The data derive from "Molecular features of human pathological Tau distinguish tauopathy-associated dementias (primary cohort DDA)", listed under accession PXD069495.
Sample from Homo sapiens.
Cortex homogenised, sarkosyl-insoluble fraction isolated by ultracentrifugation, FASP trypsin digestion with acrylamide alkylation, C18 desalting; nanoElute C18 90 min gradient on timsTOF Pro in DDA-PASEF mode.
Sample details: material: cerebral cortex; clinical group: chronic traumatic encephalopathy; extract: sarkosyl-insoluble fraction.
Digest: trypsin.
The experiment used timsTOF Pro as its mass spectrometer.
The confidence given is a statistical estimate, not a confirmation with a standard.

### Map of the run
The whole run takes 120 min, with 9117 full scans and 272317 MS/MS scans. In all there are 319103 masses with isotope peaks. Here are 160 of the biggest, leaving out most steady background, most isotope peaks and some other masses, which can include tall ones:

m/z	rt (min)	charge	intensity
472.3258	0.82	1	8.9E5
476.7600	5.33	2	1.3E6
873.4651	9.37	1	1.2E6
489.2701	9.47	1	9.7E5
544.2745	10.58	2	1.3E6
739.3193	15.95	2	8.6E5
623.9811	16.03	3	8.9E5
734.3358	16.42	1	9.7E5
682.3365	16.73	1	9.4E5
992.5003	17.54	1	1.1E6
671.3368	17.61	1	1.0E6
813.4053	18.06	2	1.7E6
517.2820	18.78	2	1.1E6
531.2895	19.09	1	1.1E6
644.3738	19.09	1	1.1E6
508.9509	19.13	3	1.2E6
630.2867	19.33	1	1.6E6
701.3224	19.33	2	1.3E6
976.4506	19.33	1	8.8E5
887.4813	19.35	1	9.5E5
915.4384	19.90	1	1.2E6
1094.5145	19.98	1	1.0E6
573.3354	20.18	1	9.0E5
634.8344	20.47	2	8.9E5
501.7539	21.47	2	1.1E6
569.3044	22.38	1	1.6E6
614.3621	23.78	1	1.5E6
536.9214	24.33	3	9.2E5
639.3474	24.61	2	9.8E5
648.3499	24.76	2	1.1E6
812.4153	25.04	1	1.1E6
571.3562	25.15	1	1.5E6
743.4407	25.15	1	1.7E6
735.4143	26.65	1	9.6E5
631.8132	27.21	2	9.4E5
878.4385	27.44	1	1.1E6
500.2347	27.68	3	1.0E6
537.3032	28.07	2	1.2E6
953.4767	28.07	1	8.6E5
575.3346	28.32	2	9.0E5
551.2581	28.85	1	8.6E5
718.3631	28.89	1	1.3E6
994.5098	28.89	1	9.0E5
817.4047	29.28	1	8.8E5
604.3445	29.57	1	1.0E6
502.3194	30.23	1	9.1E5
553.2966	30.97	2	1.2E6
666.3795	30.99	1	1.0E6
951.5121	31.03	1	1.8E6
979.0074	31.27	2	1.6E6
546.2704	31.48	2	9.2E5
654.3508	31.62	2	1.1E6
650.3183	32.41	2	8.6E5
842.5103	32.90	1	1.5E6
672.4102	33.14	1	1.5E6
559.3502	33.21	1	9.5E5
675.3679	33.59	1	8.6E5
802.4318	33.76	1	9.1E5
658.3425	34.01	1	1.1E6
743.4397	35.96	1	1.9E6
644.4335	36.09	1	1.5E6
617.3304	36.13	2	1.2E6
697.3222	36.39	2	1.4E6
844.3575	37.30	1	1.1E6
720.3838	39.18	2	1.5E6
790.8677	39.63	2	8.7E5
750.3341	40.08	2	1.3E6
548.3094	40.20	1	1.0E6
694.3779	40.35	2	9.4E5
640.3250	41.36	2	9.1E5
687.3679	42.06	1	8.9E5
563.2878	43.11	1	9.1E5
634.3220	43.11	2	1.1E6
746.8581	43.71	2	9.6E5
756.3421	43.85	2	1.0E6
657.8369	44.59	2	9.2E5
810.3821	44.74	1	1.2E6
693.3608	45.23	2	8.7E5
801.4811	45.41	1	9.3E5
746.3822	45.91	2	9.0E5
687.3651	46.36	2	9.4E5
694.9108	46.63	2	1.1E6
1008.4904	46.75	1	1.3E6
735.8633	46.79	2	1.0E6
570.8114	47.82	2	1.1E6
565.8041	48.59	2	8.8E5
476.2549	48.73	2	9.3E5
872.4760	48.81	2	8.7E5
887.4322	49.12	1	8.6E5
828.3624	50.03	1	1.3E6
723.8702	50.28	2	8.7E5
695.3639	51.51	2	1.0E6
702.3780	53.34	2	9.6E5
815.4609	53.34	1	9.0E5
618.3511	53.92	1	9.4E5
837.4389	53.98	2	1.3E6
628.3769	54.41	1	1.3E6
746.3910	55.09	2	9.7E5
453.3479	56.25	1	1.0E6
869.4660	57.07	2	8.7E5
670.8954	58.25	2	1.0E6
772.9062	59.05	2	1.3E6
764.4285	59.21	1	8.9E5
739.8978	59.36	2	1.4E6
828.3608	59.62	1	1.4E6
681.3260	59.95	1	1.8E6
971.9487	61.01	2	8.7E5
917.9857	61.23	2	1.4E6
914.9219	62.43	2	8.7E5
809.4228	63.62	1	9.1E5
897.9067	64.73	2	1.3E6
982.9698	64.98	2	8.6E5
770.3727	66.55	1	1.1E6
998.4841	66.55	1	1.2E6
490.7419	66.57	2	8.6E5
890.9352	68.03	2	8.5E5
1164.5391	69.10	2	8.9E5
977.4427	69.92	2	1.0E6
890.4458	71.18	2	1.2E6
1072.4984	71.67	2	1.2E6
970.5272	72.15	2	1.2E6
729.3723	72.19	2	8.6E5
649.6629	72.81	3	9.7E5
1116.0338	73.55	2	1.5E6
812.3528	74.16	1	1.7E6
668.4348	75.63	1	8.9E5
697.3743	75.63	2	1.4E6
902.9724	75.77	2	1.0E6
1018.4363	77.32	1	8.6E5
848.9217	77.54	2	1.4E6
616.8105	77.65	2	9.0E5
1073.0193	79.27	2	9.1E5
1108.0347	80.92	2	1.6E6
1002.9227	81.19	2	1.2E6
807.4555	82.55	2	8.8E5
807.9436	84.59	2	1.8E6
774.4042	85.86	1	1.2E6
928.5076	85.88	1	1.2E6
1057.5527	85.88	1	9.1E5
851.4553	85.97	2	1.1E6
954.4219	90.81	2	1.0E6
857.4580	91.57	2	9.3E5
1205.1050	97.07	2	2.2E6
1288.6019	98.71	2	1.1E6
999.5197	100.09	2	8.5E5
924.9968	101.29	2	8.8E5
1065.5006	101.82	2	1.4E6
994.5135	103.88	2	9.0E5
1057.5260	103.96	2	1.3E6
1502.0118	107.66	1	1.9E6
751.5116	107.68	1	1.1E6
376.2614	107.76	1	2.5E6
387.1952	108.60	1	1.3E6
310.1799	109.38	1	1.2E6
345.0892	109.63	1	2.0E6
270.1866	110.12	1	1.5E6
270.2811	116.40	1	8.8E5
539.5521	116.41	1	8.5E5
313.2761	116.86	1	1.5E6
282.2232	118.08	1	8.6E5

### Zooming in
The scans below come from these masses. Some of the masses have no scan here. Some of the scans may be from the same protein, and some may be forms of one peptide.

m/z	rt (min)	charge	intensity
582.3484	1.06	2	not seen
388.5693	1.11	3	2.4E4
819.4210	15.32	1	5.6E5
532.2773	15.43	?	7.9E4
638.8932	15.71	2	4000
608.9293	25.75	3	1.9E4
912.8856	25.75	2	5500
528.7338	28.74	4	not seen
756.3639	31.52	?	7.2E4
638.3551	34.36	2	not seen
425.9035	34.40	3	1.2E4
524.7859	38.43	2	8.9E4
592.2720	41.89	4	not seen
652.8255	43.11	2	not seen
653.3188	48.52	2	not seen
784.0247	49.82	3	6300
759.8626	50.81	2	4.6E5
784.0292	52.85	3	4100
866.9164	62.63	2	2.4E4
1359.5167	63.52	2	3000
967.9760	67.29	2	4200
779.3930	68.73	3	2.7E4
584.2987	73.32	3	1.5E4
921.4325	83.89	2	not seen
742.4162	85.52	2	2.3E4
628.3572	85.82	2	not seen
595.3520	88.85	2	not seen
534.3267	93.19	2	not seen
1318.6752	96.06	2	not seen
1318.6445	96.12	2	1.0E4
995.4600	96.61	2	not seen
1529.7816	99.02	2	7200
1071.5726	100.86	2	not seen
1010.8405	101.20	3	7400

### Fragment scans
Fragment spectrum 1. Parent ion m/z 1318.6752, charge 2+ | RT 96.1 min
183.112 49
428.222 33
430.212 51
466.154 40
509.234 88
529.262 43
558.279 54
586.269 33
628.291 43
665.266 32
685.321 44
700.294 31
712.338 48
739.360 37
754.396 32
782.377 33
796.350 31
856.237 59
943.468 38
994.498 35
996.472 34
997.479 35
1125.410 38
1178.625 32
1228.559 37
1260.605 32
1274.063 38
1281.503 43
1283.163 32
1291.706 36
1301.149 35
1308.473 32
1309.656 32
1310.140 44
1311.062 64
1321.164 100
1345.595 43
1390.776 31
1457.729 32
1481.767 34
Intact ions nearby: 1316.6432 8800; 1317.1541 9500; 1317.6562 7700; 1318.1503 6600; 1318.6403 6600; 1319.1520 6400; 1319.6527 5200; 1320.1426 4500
Candidate: AQDIEAGDGTTSVVIIAGSLLDSC[+71.0371]TK isolated at M+1, probable
Assignments: 428.222 b4; 685.321 b7; 994.498 y9; 1178.625 y11; 1291.706 y12; 1309.656 prec-NH3 2+; 1390.776 y13; 1457.729 b15

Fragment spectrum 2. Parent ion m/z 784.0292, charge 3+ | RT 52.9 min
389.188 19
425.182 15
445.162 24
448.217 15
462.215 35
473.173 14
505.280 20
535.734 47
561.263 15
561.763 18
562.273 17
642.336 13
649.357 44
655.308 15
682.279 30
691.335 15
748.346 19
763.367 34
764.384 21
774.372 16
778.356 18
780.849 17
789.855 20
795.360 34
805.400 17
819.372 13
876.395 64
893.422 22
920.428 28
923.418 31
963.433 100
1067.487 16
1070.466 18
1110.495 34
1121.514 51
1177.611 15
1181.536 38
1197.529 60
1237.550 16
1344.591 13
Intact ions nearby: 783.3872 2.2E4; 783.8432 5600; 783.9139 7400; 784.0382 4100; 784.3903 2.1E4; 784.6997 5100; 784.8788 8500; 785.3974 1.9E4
Candidate: ASEHAADIQM[+15.9949]VNFDYHQMVK, confident
Assignments: 389.188 int(IQM[+15.9949]); 425.182 b4; 462.215 b9 2+; 505.280 y4; 535.734 b10 2+; 642.336 y5; 682.279 b7; 778.356 y12 2+; 795.360 b8; 805.400 y6; 920.428 y7; 923.418 b9; 963.433 y16 2+; 1067.487 y8; 1070.466 b10; 1181.536 y9
Probably co-isolated: AEEDPMEDPYELK (2+, m/z 783.34): 649.357 y5; 764.384 y6; 893.422 y7; 1121.514 y9

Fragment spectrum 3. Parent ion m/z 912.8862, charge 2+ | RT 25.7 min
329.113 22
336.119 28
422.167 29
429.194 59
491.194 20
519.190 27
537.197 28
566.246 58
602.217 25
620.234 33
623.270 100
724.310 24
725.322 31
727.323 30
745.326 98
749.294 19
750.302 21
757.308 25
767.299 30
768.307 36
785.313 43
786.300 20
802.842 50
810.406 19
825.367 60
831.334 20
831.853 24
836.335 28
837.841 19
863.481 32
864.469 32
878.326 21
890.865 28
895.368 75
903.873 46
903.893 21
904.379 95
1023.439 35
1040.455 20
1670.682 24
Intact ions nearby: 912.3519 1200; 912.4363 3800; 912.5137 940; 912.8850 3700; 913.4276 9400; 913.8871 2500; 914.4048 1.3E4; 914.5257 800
Candidate: YGDGGSTFQSTTGHC[+71.0371]VH, confident
Assignments: 336.119 b3; 429.194 y3; 537.197 b6; 566.246 y4; 620.234 b7-H2O; 623.270 y5; 745.326 y14 2+; 767.299 b8-H2O; 785.313 b8; 802.842 y15 2+; 825.367 y7; 903.873 prec-H2O 2+; 904.379 prec-NH3 2+; 1023.439 y9-NH3; 1040.455 y9

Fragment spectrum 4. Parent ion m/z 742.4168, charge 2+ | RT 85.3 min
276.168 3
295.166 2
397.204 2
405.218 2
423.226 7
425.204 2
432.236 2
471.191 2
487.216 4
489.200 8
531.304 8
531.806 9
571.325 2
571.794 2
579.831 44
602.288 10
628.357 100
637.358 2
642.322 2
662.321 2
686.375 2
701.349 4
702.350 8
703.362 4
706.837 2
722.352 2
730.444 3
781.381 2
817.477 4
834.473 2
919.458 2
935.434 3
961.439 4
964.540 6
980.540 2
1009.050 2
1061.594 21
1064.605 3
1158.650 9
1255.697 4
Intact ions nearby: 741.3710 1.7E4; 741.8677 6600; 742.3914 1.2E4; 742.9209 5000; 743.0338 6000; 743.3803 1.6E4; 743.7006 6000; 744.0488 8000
Candidate: LDPPPFSLIVETR, confident
Assignments: 276.168 y2; 405.218 b4-H2O; 423.226 b4; 531.304 y9 2+; 531.806 y9 2+ isotope; 571.325 y10-NH3 2+; 579.831 y10 2+; 628.357 y11 2+; 730.444 y6; 817.477 y7; 964.540 y8; 980.540 b9; 1061.594 y9; 1158.650 y10; 1255.697 y11

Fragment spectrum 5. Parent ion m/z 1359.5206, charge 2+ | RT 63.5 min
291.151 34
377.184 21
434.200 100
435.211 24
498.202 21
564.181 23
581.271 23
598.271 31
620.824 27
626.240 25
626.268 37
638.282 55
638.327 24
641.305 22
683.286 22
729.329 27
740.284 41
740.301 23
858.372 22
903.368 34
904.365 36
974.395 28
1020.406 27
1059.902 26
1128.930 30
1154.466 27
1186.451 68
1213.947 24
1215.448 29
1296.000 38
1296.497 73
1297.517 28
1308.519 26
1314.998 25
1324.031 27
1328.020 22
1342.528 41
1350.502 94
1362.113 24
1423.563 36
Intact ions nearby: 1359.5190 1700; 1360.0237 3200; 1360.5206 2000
Candidate: GAYGGGYGGYDDYNGYN[+0.9840]DGYGFGSDR, possible or GAYGGGYGGYDDYN[+0.9840]GYNDGYGFGSDR, unlikely
Positional isomers that this scan does not fully resolve.
Assignments, taking the likeliest candidate: 377.184 y3; 434.200 y4; 498.202 int(YNGY); 581.271 y5; 626.268 b7; 638.282 y6; 683.286 b8; 740.301 b9; 858.372 y8; 903.368 b10; 904.365 b10 isotope; 1213.947 y23 2+; 1296.497 b13; 1308.519 y12; 1350.502 prec-H2O 2+

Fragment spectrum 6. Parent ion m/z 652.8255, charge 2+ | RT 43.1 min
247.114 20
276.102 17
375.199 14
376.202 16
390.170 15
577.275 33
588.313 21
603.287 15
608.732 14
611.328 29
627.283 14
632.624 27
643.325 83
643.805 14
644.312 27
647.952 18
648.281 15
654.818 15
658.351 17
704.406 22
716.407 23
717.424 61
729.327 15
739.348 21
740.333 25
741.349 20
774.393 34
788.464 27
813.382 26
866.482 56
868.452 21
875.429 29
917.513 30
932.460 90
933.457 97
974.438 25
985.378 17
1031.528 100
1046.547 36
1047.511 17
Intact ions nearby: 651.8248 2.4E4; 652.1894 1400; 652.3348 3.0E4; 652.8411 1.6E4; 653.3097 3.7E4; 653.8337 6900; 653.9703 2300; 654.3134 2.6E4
Candidate: VC[+71.0371]VGTWNVNGGK, confident
Assignments: 375.199 y4; 588.313 y6; 603.287 y11 2+; 644.312 prec-NH3 2+; 774.393 y7; 813.382 b7-H2O; 875.429 y8; 932.460 y9; 933.457 y9 isotope; 1031.528 y10

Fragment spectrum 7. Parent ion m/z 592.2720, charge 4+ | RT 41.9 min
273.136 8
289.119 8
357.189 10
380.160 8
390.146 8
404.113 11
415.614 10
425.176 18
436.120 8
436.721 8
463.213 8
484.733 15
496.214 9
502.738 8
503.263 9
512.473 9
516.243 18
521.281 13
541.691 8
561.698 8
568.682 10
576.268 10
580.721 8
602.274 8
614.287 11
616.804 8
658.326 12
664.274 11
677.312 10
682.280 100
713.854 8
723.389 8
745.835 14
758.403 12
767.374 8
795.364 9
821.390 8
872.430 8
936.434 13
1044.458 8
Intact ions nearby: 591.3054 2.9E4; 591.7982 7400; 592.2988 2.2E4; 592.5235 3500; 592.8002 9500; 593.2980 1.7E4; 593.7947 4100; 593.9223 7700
Relative to scan 2, this peptide measures about 15.99 Da heavier. Recurring here: scan 2's b4, b7 and b8. Moved by the same mass: that scan's y4 to 521.281, y5 to 658.326, y6 to 821.390, y7 to 936.434.
Candidate: ASEHAADIQM[+15.9949]VNFDYHQM[+15.9949]VK, probable
Assignments: 425.176 b4; 496.214 b5; 503.263 y4-H2O; 521.281 y4; 576.268 b11-H2O 2+; 658.326 y5; 664.274 b7-H2O; 682.280 b7; 795.364 b8; 821.390 y6; 872.430 y7-CH4SO; 936.434 y7

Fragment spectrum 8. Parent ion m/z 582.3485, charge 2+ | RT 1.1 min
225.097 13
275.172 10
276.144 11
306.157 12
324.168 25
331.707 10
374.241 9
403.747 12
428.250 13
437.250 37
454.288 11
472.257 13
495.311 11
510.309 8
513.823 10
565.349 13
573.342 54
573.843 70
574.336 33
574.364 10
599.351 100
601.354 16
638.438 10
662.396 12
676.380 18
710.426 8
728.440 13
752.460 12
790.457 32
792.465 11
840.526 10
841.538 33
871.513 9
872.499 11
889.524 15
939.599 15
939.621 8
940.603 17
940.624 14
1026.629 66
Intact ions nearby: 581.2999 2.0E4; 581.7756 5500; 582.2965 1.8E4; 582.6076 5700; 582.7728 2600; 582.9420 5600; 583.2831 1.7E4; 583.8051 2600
Candidate: HSVLKPQVQK, confident
Assignments: 225.097 b2; 275.172 y2; 306.157 b3-H2O; 324.168 b3; 331.707 b6 2+; 374.241 y3; 437.250 b4; 513.823 y9 2+; 565.349 b5; 573.342 prec-H2O 2+; 573.843 prec-NH3 2+; 599.351 y5; 662.396 b6; 710.426 y6-NH3; 790.457 b7; 840.526 y7; 871.513 b8-H2O; 872.499 b8-NH3; 889.524 b8; 939.599 y8; 940.603 y8 isotope; 1026.629 y9

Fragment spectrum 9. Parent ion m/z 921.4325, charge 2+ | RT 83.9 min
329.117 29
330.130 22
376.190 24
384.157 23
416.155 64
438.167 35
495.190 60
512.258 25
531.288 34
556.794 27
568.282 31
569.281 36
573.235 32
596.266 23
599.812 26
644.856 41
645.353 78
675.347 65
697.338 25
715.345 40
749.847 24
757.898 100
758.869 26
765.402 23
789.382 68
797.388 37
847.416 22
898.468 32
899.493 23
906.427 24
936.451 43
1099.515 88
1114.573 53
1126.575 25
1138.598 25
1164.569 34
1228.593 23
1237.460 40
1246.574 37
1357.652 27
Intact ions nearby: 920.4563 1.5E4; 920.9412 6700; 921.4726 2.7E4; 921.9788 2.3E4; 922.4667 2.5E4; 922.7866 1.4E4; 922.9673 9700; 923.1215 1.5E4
Candidate: LDYGFFYFNGSEVQR, confident
Assignments: 531.288 y4; 596.266 b5; 675.347 y6; 697.338 y11 2+; 789.382 y7; 936.451 y8; 1099.515 y9; 1228.593 y10-H2O; 1246.574 y10

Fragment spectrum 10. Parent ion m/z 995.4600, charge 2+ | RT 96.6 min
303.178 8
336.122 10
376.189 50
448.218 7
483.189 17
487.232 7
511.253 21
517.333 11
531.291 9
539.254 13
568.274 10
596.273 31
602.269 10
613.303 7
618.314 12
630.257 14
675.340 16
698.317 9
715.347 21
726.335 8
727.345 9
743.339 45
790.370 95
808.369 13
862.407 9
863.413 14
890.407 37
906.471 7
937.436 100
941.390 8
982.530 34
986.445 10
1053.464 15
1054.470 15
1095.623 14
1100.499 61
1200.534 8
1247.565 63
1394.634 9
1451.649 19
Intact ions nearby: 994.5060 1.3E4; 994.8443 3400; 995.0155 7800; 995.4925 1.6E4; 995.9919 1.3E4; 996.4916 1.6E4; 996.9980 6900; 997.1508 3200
Compared with scan 9, the neutral mass is about 148.06 Da heavier. Shared peaks include that scan's y4 and y6. Moved by the same mass: scan 9's y7 to 937.436 (y8 here), y9 to 1247.565 (y10 here), y10 to 1394.634 (y11 here).
Candidate: FLDYGFFYFN[+0.9840]GSEVQR, confident
Assignments: 303.178 y2; 376.189 b3; 483.189 int(DYGF); 511.253 a4; 531.291 y4; 539.254 b4; 568.274 a5; 596.273 b5; 618.314 y5; 675.340 y6; 715.347 a6; 726.335 y12 2+; 743.339 b6; 790.370 y7; 862.407 a7; 890.407 b7; 937.436 y8; 986.445 prec-H2O 2+; 1053.464 b8; 1054.470 b8 isotope; 1100.499 y9; 1200.534 b9; 1247.565 y10; 1394.634 y11; 1451.649 y12

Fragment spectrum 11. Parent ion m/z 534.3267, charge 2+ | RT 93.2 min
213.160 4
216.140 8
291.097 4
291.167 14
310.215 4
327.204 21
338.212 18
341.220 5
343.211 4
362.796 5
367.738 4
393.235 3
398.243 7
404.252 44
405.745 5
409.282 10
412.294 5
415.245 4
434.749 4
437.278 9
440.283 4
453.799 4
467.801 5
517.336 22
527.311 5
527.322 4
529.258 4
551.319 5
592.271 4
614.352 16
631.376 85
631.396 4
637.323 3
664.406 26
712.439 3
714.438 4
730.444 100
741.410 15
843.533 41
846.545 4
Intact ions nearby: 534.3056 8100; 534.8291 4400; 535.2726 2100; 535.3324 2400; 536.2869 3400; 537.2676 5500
Candidate: [-17.0265]-QIIVNLLGSK, confident
Assignments: 213.160 int(IV); 291.167 y3; 310.215 a3; 327.204 int(IVN); 338.212 b3; 341.220 int(NLL); 398.243 int(NLLG); 404.252 y4; 409.282 a4; 437.278 b4; 517.336 y5; 551.319 b5; 614.352 y6-NH3; 631.376 y6; 664.406 b6; 712.439 y7-H2O; 730.444 y7; 843.533 y8

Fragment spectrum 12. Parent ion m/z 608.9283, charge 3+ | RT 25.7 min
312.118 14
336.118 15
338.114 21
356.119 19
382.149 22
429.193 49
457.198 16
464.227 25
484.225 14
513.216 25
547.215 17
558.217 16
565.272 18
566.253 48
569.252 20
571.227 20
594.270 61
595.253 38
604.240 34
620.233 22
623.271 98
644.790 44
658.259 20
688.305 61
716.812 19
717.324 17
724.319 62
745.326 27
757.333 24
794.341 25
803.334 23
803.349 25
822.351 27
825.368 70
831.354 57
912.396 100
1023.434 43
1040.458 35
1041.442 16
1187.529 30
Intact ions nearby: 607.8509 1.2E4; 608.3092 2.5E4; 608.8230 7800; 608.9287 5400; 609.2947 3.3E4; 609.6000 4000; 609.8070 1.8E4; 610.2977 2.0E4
The same neutral mass as scan 3, at another charge and at about the same time. The peaks in common include that scan's b3, y3, y4, y5, y7, y9 and y14 2+.
Candidate: YGDGGSTFQSTTGHC[+71.0371]VH, confident
Assignments: 336.118 b3; 429.193 y3; 566.253 y4; 594.270 y10 2+; 620.233 b7-H2O; 623.271 y5; 644.790 y11 2+; 688.305 y12 2+; 716.812 y13 2+; 724.319 y6; 745.326 y14 2+; 794.341 y15-NH3 2+; 822.351 y16-H2O 2+; 825.368 y7; 831.354 y16 2+; 912.396 y8; 1023.434 y9-NH3; 1040.458 y9; 1187.529 y10

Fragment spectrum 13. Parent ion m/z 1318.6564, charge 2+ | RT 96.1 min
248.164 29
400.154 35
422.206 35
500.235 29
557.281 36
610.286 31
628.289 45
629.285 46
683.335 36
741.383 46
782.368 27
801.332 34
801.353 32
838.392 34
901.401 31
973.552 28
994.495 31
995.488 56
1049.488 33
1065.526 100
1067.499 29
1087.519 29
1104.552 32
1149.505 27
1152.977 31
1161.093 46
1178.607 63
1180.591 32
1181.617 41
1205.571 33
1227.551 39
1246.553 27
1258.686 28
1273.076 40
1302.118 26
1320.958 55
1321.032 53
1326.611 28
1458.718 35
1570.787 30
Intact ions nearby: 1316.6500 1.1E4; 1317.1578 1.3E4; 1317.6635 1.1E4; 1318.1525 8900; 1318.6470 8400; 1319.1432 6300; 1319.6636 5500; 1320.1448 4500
Candidate: AQDIEAGDGTTSVVIIAGSLLDSC[+71.0371]TK isolated at M+1, likely or AQ[+0.9840]DIEAGDGTTSVVIIAGSLLDSC[+71.0371]TK, unlikely
Either deamidation, or the instrument picked a heavier isotope.
Assignments, taking the likeliest candidate: 248.164 y2; 422.206 y3; 610.286 b6-H2O; 628.289 b6; 994.495 y9; 1065.526 y10; 1104.552 y22 2+; 1161.093 y23 2+; 1178.607 y11; 1227.551 b13-H2O; 1326.611 b14-H2O; 1570.787 b16

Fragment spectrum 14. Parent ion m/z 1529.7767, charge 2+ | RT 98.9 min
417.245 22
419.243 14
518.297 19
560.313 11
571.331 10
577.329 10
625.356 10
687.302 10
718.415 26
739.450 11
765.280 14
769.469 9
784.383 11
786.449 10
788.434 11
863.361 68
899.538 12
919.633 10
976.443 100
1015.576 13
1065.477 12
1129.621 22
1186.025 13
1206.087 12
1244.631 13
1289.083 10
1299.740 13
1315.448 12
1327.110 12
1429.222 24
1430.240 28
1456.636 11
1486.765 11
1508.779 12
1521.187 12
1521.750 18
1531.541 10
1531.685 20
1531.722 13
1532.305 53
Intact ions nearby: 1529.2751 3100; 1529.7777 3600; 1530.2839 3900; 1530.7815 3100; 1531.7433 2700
Candidate: [+27.9949]-AFADAMEVIPSTLAENAGLNPISTVTELR, unlikely
Assignments: 417.245 y3; 518.297 y4; 718.415 y6; 863.361 b8; 976.443 b9; 1015.576 y9; 1129.621 y10; 1299.740 y12

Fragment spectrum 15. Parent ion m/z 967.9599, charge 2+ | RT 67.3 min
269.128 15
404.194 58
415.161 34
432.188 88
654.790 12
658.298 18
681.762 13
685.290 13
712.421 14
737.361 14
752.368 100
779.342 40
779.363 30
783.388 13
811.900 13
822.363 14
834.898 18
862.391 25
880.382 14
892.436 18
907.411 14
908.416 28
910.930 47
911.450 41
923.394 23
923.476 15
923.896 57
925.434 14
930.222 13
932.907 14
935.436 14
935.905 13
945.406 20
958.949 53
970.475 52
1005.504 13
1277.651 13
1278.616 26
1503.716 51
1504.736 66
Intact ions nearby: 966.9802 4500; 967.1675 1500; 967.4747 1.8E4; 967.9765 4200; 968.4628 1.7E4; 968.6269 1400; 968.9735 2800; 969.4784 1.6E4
Candidate: NPGYPQSEGLLGEC[+71.0371]MIR, probable
Assignments: 269.128 b3; 404.194 a4; 415.161 b4-NH3; 432.188 b4; 752.368 y13 2+; 779.363 y6; 892.436 y7; 910.930 y16 2+; 958.949 prec-H2O 2+; 1005.504 y8; 1278.616 y11; 1503.716 y13

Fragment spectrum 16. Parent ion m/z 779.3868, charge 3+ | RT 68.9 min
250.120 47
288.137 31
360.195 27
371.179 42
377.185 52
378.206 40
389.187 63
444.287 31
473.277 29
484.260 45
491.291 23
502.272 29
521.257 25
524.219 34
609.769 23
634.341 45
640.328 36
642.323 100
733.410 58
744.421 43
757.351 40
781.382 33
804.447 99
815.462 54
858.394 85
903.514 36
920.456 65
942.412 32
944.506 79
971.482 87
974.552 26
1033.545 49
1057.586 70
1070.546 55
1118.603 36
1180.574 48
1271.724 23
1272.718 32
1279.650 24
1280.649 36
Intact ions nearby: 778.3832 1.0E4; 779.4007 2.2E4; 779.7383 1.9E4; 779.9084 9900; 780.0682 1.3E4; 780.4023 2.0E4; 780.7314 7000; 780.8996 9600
Candidate: HKEEC[+71.0371]LMFESGAVAVLSSAEK, probable
Assignments: 521.257 y5; 609.769 b9 2+; 634.341 y6; 733.410 y7; 804.447 y8; 903.514 y9; 942.412 b7; 974.552 y10; 1118.603 y12
Probably co-isolated: NYVM[+15.9949]IDDISELTK (2+, m/z 778.88): 377.185 b3; 524.219 b4; 920.456 y8; 1033.545 y9; 1180.574 y10; 1279.650 y11

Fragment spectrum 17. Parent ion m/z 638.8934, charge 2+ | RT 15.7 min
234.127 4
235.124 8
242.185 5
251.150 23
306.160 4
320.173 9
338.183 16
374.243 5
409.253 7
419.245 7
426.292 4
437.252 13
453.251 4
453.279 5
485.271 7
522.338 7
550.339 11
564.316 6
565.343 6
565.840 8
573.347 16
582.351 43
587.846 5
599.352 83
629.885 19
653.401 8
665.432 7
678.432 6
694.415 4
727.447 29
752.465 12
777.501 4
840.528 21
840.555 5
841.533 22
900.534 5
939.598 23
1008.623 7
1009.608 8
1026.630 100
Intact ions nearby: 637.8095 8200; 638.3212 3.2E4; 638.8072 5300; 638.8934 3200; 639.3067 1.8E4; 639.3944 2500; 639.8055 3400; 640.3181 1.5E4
Relative to scan 8, the neutral mass is about 113.09 Da heavier. Recurring here: scan 8's y3, y5, y7, y8 and y9. Shifted by that mass: that scan's b2 to 338.183 (b3 here), b3 to 437.252 (b4 here), b4 to 550.339 (b5 here), b5 to 678.432 (b6 here).
Candidate: LHSVLKPQVQK, confident
Assignments: 242.185 int(LK); 251.150 b2; 320.173 b3-H2O; 338.183 b3; 374.243 y3; 409.253 a4; 419.245 b4-H2O; 437.252 b4; 485.271 y4-NH3; 522.338 a5; 550.339 b5; 565.840 b10 2+; 573.347 y10-H2O 2+; 582.351 y10 2+; 599.352 y5; 629.885 prec-H2O 2+; 678.432 b6; 727.447 y6; 840.528 y7; 841.533 y7 isotope; 939.598 y8; 1008.623 y9-H2O; 1009.608 y9-NH3; 1026.630 y9

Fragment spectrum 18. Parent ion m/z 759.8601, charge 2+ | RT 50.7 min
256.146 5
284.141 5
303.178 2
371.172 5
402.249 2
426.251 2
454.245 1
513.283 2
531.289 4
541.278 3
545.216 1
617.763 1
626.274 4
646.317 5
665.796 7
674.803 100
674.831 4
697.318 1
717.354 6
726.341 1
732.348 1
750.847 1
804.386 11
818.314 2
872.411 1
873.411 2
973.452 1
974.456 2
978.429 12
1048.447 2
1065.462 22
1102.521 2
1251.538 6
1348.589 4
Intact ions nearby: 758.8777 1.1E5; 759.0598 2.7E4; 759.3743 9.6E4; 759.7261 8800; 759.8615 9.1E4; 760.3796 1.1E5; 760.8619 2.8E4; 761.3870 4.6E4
Candidate: GLPWSC[+71.0371]SADEVQR, confident
Assignments: 256.146 int(PW-CO); 284.141 int(PW); 303.178 y2; 371.172 int(PWS); 402.249 y3; 426.251 a4; 454.245 b4; 513.283 y4-H2O; 531.289 y4; 541.278 b5; 545.216 int(PWSC[+71.0371]); 617.763 y10-NH3 2+; 626.274 y10 2+; 646.317 y5; 665.796 y11-H2O 2+; 674.803 y11 2+; 697.318 b6-H2O; 717.354 y6; 750.847 prec-H2O 2+; 804.386 y7; 978.429 y8; 1048.447 y9-NH3; 1065.462 y9; 1251.538 y10; 1348.589 y11

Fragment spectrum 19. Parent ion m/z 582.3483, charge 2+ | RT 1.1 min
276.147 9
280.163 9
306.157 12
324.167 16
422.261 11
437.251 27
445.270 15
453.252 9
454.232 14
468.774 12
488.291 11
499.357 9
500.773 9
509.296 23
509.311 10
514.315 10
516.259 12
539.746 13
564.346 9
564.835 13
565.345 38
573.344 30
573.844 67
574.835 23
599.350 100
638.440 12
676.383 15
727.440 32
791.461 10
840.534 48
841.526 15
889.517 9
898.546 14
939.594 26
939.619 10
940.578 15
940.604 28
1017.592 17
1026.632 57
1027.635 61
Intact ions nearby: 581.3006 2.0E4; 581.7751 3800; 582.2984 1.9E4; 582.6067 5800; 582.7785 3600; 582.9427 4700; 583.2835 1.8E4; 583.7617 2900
Same precursor as scan 8 and at about the same time. Shared peaks include scan 8's b3, b4, b5, b8, y5, y7, y8 and y9.
Candidate: HSVLKPQVQK, confident
Assignments: 306.157 b3-H2O; 324.167 b3; 437.251 b4; 445.270 b8 2+; 500.773 b9-NH3 2+; 509.296 b9 2+; 565.345 b5; 573.344 prec-H2O 2+; 573.844 prec-NH3 2+; 599.350 y5; 727.440 y6; 840.534 y7; 889.517 b8; 939.594 y8; 940.604 y8 isotope; 1017.592 b9; 1026.632 y9; 1027.635 y9 isotope

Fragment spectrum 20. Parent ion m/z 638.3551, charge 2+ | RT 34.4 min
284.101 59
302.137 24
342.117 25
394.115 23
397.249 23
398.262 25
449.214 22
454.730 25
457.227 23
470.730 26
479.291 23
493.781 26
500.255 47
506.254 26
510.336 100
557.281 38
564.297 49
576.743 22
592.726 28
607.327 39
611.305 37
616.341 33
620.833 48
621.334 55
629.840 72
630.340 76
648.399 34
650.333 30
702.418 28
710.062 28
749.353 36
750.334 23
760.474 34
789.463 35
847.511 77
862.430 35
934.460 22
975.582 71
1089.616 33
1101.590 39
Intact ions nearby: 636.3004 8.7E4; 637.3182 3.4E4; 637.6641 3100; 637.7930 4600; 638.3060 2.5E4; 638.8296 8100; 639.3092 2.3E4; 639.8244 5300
Candidate: WNQSLHLHLK, confident
Assignments: 284.101 b2-NH3; 397.249 y3; 479.291 y8-H2O 2+; 510.336 y4; 611.305 b5-H2O; 629.840 prec-NH3 2+; 630.340 prec-NH3 2+ isotope; 760.474 y6; 847.511 y7; 862.430 b7-NH3; 975.582 y8; 1089.616 y9

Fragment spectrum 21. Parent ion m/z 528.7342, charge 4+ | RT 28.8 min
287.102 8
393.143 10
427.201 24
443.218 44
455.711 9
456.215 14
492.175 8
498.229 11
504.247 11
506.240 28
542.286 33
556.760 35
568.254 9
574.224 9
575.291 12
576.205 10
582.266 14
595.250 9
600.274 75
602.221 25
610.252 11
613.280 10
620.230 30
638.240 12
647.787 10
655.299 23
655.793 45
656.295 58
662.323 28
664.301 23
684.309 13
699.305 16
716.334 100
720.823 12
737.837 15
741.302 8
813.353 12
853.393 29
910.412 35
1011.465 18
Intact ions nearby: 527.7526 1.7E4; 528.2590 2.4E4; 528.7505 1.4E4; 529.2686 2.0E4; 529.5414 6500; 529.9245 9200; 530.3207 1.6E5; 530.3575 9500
Compared with scan 12, this peptide measures about 287.14 Da heavier. Moved by the same mass, divided by the ion's charge: that scan's y3 to 716.334 (y5 here), y4 to 853.393 (y6 here), y5 to 910.412 (y7 here), y6 to 1011.465 (y8 here), y10 2+ to 737.837 (y12 2+ here).
Candidate: YGDGGSTFQSTTGHC[+71.0371]VHMR, confident
Assignments: 393.143 b4; 427.201 y6 2+; 443.218 y3; 455.711 y7 2+; 506.240 y8 2+; 542.286 y4; 556.760 y9 2+; 600.274 y10 2+; 610.252 a7; 620.230 b7-H2O; 638.240 b7; 655.299 y11-H2O 2+; 655.793 y11-NH3 2+; 656.295 y11-NH3 2+ isotope; 664.301 y11 2+; 699.305 y5-NH3; 716.334 y5; 737.837 y12 2+; 853.393 y6; 910.412 y7; 1011.465 y8

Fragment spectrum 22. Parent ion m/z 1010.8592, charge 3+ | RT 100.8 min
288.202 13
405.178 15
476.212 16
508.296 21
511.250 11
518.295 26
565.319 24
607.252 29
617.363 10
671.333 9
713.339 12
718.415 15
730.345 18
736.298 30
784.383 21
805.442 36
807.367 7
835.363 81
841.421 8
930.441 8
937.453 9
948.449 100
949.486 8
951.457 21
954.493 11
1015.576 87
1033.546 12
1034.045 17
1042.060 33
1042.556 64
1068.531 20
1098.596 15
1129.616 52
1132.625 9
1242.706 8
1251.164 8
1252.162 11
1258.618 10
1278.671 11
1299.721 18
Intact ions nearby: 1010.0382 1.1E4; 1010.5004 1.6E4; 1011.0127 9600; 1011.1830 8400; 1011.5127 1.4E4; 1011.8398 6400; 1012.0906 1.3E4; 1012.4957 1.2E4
Candidate: AFADAMEVIPSTLAENAGLNPISTVTELR, confident
Assignments: 288.202 y2; 405.178 b4; 476.212 b5; 508.296 y9 2+; 518.295 y4; 565.319 y10 2+; 607.252 b6; 617.363 y5; 718.415 y6; 736.298 b7; 805.442 y7; 807.367 a8; 835.363 b8; 930.441 b9-H2O; 948.449 b9; 1015.576 y9; 1033.546 y20-NH3 2+; 1034.045 y20-NH3 2+ isotope; 1042.060 y20 2+; 1042.556 y20 2+ isotope; 1098.596 y21 2+; 1129.616 y10; 1242.706 y11; 1299.721 y12

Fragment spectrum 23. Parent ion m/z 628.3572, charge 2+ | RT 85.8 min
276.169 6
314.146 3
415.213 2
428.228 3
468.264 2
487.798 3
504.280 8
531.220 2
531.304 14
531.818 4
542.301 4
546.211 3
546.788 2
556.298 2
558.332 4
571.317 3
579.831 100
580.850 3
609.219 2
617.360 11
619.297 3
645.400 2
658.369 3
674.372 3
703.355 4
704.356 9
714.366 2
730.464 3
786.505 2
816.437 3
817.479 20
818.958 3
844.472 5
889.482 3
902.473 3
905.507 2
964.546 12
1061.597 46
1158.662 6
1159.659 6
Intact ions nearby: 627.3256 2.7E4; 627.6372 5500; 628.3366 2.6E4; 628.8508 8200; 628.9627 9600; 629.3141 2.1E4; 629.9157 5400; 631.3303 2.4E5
Against scan 4, this peptide measures about 228.12 Da lighter. Shared peaks include that scan's y2, y7, y8, y9, y9 2+, y10 and y10 2+.
Candidate: PPPFSLIVETR, confident
Assignments: 276.169 y2; 504.280 y4; 531.304 y9 2+; 542.301 int(PPFSL); 558.332 int(PFSLI); 571.317 y10-NH3 2+; 579.831 y10 2+; 617.360 y5; 817.479 y7; 964.546 y8; 1061.597 y9; 1158.662 y10; 1159.659 y10 isotope

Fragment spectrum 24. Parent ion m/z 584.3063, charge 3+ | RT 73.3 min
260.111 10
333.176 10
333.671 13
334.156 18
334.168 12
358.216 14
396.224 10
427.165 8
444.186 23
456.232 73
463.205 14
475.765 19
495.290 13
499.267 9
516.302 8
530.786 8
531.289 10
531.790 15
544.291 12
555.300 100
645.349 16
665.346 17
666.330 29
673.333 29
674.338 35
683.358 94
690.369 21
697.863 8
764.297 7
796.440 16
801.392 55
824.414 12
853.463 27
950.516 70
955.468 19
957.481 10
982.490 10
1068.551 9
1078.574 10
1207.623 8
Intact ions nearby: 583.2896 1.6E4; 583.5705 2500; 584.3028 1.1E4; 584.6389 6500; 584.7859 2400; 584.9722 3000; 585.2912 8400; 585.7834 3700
Candidate: PLFWEQPGLQVGSHR, confident
Assignments: 333.176 y6-H2O 2+; 333.671 y6-NH3 2+; 334.156 int(FW); 358.216 b3; 396.224 int(QPGL); 444.186 int(WEQ); 456.232 y4; 475.765 y9 2+; 495.290 int(PGLQV); 530.786 y10-H2O 2+; 531.289 y10-H2O 2+ isotope; 544.291 b4; 555.300 y5; 665.346 y6-H2O; 666.330 y6-NH3; 673.333 b5; 683.358 y6; 796.440 y7; 801.392 b6; 853.463 y8; 950.516 y9; 955.468 b8; 1068.551 b9; 1078.574 y10; 1207.623 y11

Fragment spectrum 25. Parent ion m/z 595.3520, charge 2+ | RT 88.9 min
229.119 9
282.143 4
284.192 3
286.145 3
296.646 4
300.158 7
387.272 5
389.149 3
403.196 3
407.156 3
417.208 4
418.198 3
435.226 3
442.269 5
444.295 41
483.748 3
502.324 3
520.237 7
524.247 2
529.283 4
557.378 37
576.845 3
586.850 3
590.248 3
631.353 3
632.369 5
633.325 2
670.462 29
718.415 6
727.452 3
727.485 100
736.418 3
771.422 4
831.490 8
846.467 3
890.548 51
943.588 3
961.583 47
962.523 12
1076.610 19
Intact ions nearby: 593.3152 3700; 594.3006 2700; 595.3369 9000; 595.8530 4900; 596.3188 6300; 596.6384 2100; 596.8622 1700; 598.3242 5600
Candidate: LDAYGLLGVLR, confident
Assignments: 229.119 b2; 282.143 b3-H2O; 300.158 b3; 387.272 y3; 407.156 int(DAYG); 444.295 y4; 520.237 b5; 557.378 y5; 633.325 b6; 670.462 y6; 727.485 y7; 890.548 y8; 961.583 y9; 1076.610 y10

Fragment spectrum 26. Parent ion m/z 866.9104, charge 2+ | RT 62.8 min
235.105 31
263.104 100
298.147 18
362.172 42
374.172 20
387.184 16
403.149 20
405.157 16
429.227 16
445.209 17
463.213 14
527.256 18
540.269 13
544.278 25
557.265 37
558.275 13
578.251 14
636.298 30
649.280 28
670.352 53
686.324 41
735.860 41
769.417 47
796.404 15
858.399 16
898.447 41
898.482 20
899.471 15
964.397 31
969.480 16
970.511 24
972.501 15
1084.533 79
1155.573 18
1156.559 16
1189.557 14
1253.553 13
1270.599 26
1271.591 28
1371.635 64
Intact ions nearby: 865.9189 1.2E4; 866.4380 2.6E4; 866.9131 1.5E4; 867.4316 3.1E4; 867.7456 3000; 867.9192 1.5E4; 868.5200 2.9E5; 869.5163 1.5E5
Candidate: DFVTDADAEVLEHSGK, confident
Assignments: 235.105 a2; 263.104 b2; 362.172 b3; 403.149 int(TDAD); 445.209 b4-H2O; 463.213 b4; 557.265 y5; 578.251 b5; 649.280 b6; 670.352 y6; 686.324 y13 2+; 735.860 y14 2+; 769.417 y7; 858.399 prec-NH3 2+; 898.447 y8; 964.397 b9; 1084.533 y10; 1155.573 y11; 1253.553 y12-NH3; 1270.599 y12; 1371.635 y13

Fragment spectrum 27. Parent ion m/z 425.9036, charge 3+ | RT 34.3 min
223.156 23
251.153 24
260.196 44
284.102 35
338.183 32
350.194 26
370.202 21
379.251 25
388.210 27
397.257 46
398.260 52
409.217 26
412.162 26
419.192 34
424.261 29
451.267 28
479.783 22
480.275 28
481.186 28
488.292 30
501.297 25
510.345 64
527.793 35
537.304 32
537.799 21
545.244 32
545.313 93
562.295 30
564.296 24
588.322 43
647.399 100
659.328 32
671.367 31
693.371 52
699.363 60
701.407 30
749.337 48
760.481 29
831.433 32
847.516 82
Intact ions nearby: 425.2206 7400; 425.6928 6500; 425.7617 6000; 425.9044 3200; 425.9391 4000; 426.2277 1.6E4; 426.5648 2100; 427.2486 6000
Same neutral mass as scan 20, in a different charge state and at about the same time. Recurring here: scan 20's y3, y4, y6 and y7.
Candidate: WNQSLHLHLK, confident
Assignments: 223.156 int(LH-CO); 251.153 int(LH); 260.196 y2; 284.102 b2-NH3; 338.183 int(SLH); 388.210 int(HLH); 397.257 y3; 412.162 b3-NH3; 424.261 y7 2+; 451.267 int(SLHL); 479.783 y8-NH3 2+; 488.292 y8 2+; 501.297 int(LHLH); 510.345 y4; 545.313 y9 2+; 647.399 y5; 749.337 b6-NH3; 760.481 y6; 847.516 y7

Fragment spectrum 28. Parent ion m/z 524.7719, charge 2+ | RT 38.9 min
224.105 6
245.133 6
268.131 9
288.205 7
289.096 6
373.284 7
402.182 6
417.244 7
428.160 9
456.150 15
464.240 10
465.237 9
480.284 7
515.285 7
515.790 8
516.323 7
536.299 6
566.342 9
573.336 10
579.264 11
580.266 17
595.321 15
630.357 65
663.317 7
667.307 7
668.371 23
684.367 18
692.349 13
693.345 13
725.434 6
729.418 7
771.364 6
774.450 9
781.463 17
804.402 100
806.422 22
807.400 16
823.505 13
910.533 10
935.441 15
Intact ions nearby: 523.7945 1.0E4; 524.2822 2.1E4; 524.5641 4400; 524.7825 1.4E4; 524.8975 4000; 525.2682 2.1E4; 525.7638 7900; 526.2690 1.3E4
Candidate: LMC[+71.0371]GGVEIR, confident
Assignments: 245.133 b2; 288.205 y2; 289.096 int(C[+71.0371]GG); 417.244 y3; 516.323 y4; 573.336 y5; 630.357 y6; 804.402 y7; 935.441 y8

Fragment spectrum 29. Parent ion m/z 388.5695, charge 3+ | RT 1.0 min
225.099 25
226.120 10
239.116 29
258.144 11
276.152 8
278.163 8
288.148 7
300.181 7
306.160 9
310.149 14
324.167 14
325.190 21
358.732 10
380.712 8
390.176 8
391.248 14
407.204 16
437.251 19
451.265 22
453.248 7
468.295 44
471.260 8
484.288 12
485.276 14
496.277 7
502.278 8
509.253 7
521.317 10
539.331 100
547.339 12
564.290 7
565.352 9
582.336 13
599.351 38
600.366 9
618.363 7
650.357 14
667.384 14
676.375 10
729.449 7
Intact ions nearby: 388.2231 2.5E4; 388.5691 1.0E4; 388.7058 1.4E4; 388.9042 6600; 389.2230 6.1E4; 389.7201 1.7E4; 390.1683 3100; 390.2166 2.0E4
The same neutral mass as scan 8, at another charge and at about the same time. Recurring here: scan 8's b2, b3, b4, b5 and y5.
Candidate: HSVLKPQVQK, likely
Assignments: 225.099 b2; 258.144 y2-NH3; 300.181 y5 2+; 306.160 b3-H2O; 324.167 b3; 325.190 int(PQV); 437.251 b4; 453.248 int(PQVQ); 484.288 y4-H2O; 485.276 y4-NH3; 547.339 b5-H2O; 565.352 b5; 582.336 y5-NH3; 599.351 y5

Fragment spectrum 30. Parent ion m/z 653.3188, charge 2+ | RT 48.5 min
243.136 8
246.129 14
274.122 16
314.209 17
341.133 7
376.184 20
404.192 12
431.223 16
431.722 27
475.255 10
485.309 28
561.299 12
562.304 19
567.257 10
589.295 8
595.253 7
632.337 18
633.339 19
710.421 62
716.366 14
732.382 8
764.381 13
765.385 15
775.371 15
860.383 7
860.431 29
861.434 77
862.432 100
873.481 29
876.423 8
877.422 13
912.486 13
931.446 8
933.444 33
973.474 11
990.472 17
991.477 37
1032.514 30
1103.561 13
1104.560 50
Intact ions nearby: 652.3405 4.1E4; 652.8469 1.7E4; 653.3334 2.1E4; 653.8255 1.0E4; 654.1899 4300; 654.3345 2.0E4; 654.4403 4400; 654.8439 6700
Against scan 6, this peptide measures about 0.99 Da heavier. Moved by the same mass: scan 6's y4 to 376.184, y6 to 589.295, y7 to 775.371, y8 to 876.423, y9 to 933.444.
Candidate: VC[+71.0371]VGTWNVN[+0.9840]GGK, probable
Assignments: 246.129 a2; 274.122 b2; 376.184 y4; 475.255 y5; 589.295 y6; 775.371 y7; 876.423 y8; 933.444 y9; 1032.514 y10

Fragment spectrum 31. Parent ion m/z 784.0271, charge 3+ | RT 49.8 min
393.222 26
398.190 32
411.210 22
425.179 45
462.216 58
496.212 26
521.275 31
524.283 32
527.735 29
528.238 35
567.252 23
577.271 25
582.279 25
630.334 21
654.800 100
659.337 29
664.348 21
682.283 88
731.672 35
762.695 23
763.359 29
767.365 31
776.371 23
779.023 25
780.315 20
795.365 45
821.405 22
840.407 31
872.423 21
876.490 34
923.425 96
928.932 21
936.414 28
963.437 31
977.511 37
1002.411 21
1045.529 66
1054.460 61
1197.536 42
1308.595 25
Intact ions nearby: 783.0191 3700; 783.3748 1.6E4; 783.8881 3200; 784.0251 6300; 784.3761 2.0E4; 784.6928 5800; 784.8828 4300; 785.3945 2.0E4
The same precursor as scan 2, but 3 min earlier. A modification may sit on another residue here, which would move the fragments between the two sites. Shared peaks include scan 2's b4, b7, b8, b9, b9 2+ and y16 2+.
Candidate: ASEHAADIQMVNFDYHQM[+15.9949]VK, confident
Assignments: 393.222 y3; 398.190 b8 2+; 411.210 y6 2+; 425.179 b4; 462.216 b9 2+; 496.212 b5; 521.275 y4; 527.735 b10 2+; 528.238 b10 2+ isotope; 567.252 b6; 577.271 b11 2+; 682.283 b7; 762.695 prec-CH4SO 3+; 767.365 a8; 795.365 b8; 821.405 y6; 872.423 y7-CH4SO; 923.425 b9; 936.414 y7; 963.437 y16 2+; 1054.460 b10; 1197.536 y9

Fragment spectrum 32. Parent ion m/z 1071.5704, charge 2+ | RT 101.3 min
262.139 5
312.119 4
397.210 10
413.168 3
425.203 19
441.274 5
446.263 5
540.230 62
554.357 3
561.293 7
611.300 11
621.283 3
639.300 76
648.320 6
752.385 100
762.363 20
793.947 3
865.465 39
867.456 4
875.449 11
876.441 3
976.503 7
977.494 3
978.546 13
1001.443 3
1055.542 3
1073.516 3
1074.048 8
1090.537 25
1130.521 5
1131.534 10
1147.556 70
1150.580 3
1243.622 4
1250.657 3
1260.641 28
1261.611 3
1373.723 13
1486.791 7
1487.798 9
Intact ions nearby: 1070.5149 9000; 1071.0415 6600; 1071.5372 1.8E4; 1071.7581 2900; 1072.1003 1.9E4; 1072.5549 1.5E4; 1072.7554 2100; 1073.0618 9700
Candidate: QEAIDVLLLGNTLNSDLADK, confident
Assignments: 262.139 y2; 312.119 b3-NH3; 425.203 b4-NH3; 446.263 y4; 540.230 b5-NH3; 561.293 y5; 639.300 b6-NH3; 648.320 y6; 752.385 b7-NH3; 762.363 y7; 865.465 b8-NH3; 875.449 y8; 976.503 y9; 978.546 b9-NH3; 1073.516 y10-NH3; 1090.537 y10; 1130.521 y11-NH3; 1147.556 y11; 1243.622 y12-NH3; 1250.657 b12-NH3; 1260.641 y12; 1373.723 y13; 1486.791 y14; 1487.798 y14 isotope

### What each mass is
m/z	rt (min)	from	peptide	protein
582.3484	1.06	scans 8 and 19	HSVLKPQVQK	SYNJ1
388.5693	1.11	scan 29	HSVLKPQVQK (uncertain)	SYNJ1, if the peptide is right
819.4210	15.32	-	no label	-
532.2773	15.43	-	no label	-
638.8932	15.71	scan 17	LHSVLKPQVQK	SYNJ1
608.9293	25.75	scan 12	YGDGGSTFQSTTGHC[+71.0371]VH	HNRNPH1
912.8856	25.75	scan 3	YGDGGSTFQSTTGHC[+71.0371]VH	HNRNPH1
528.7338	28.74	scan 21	YGDGGSTFQSTTGHC[+71.0371]VHMR	HNRNPH1
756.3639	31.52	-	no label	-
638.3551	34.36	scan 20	WNQSLHLHLK	SYNJ1
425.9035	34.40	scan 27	WNQSLHLHLK	SYNJ1
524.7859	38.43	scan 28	LMC[+71.0371]GGVEIR	SYNJ1
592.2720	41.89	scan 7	ASEHAADIQM[+15.9949]VNFDYHQM[+15.9949]VK	SYNJ1
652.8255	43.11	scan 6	VC[+71.0371]VGTWNVNGGK	SYNJ1
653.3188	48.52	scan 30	VC[+71.0371]VGTWNVN[+0.9840]GGK	SYNJ1
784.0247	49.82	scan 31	ASEHAADIQMVNFDYHQM[+15.9949]VK	SYNJ1
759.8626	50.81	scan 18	GLPWSC[+71.0371]SADEVQR	HNRNPH1
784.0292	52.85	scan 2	ASEHAADIQM[+15.9949]VNFDYHQMVK	SYNJ1
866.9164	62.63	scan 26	DFVTDADAEVLEHSGK	ATRX
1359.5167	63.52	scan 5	GAYGGGYGGYDDYNGYN[+0.9840]DGYGFGSDR (uncertain)	HNRNPH1, if the peptide is right
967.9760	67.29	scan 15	NPGYPQSEGLLGEC[+71.0371]MIR	SH3GL1
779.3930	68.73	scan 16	HKEEC[+71.0371]LMFESGAVAVLSSAEK	SYNJ1
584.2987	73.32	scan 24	PLFWEQPGLQVGSHR	SYNJ1
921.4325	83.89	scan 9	LDYGFFYFNGSEVQR	SYNJ1
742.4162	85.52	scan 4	LDPPPFSLIVETR	SYNJ1
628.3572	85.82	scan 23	PPPFSLIVETR	SYNJ1
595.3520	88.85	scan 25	LDAYGLLGVLR	SYNJ1
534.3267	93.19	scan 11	[-17.0265]-QIIVNLLGSK	SYNJ1
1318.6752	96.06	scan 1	AQDIEAGDGTTSVVIIAGSLLDSC[+71.0371]TK isolated at M+1	CCT4
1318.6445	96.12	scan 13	AQDIEAGDGTTSVVIIAGSLLDSC[+71.0371]TK isolated at M+1 (uncertain)	CCT4
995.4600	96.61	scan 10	FLDYGFFYFN[+0.9840]GSEVQR	SYNJ1
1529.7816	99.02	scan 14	[+27.9949]-AFADAMEVIPSTLAENAGLNPISTVTELR (only a guess)	CCT4, if the peptide is right
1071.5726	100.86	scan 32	QEAIDVLLLGNTLNSDLADK	SYNJ1
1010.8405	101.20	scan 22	AFADAMEVIPSTLAENAGLNPISTVTELR	CCT4

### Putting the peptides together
- Scans 1, 13 and 22: 2 peptides of T-complex protein 1 subunit delta (CCT4, P50991). These scans cover residues 97-122 and 453-481 of its 539 residues. Scan 14 may belong here too.
- Scans 2, 4, 6, 7, 8, 9, 10, 11, 16, 17, 19, 20, 23, 24, 25, 27, 28, 30, 31 and 32: 15 peptides of Synaptojanin-1 (SYNJ1, O43426). These scans cover residues 13-46, 57-67, 160-169, 182-190, 254-268, 296-305, 321-340, 347-373, 473-492 and 535-546 of its 1573 residues. Scan 29 may belong here too.
- Scans 3, 12, 18 and 21: 3 peptides of Heterogeneous nuclear ribonucleoprotein H (HNRNPH1, P31943). These scans cover residues 17-29 and 276-294 of its 449 residues. Scan 5 may belong here too.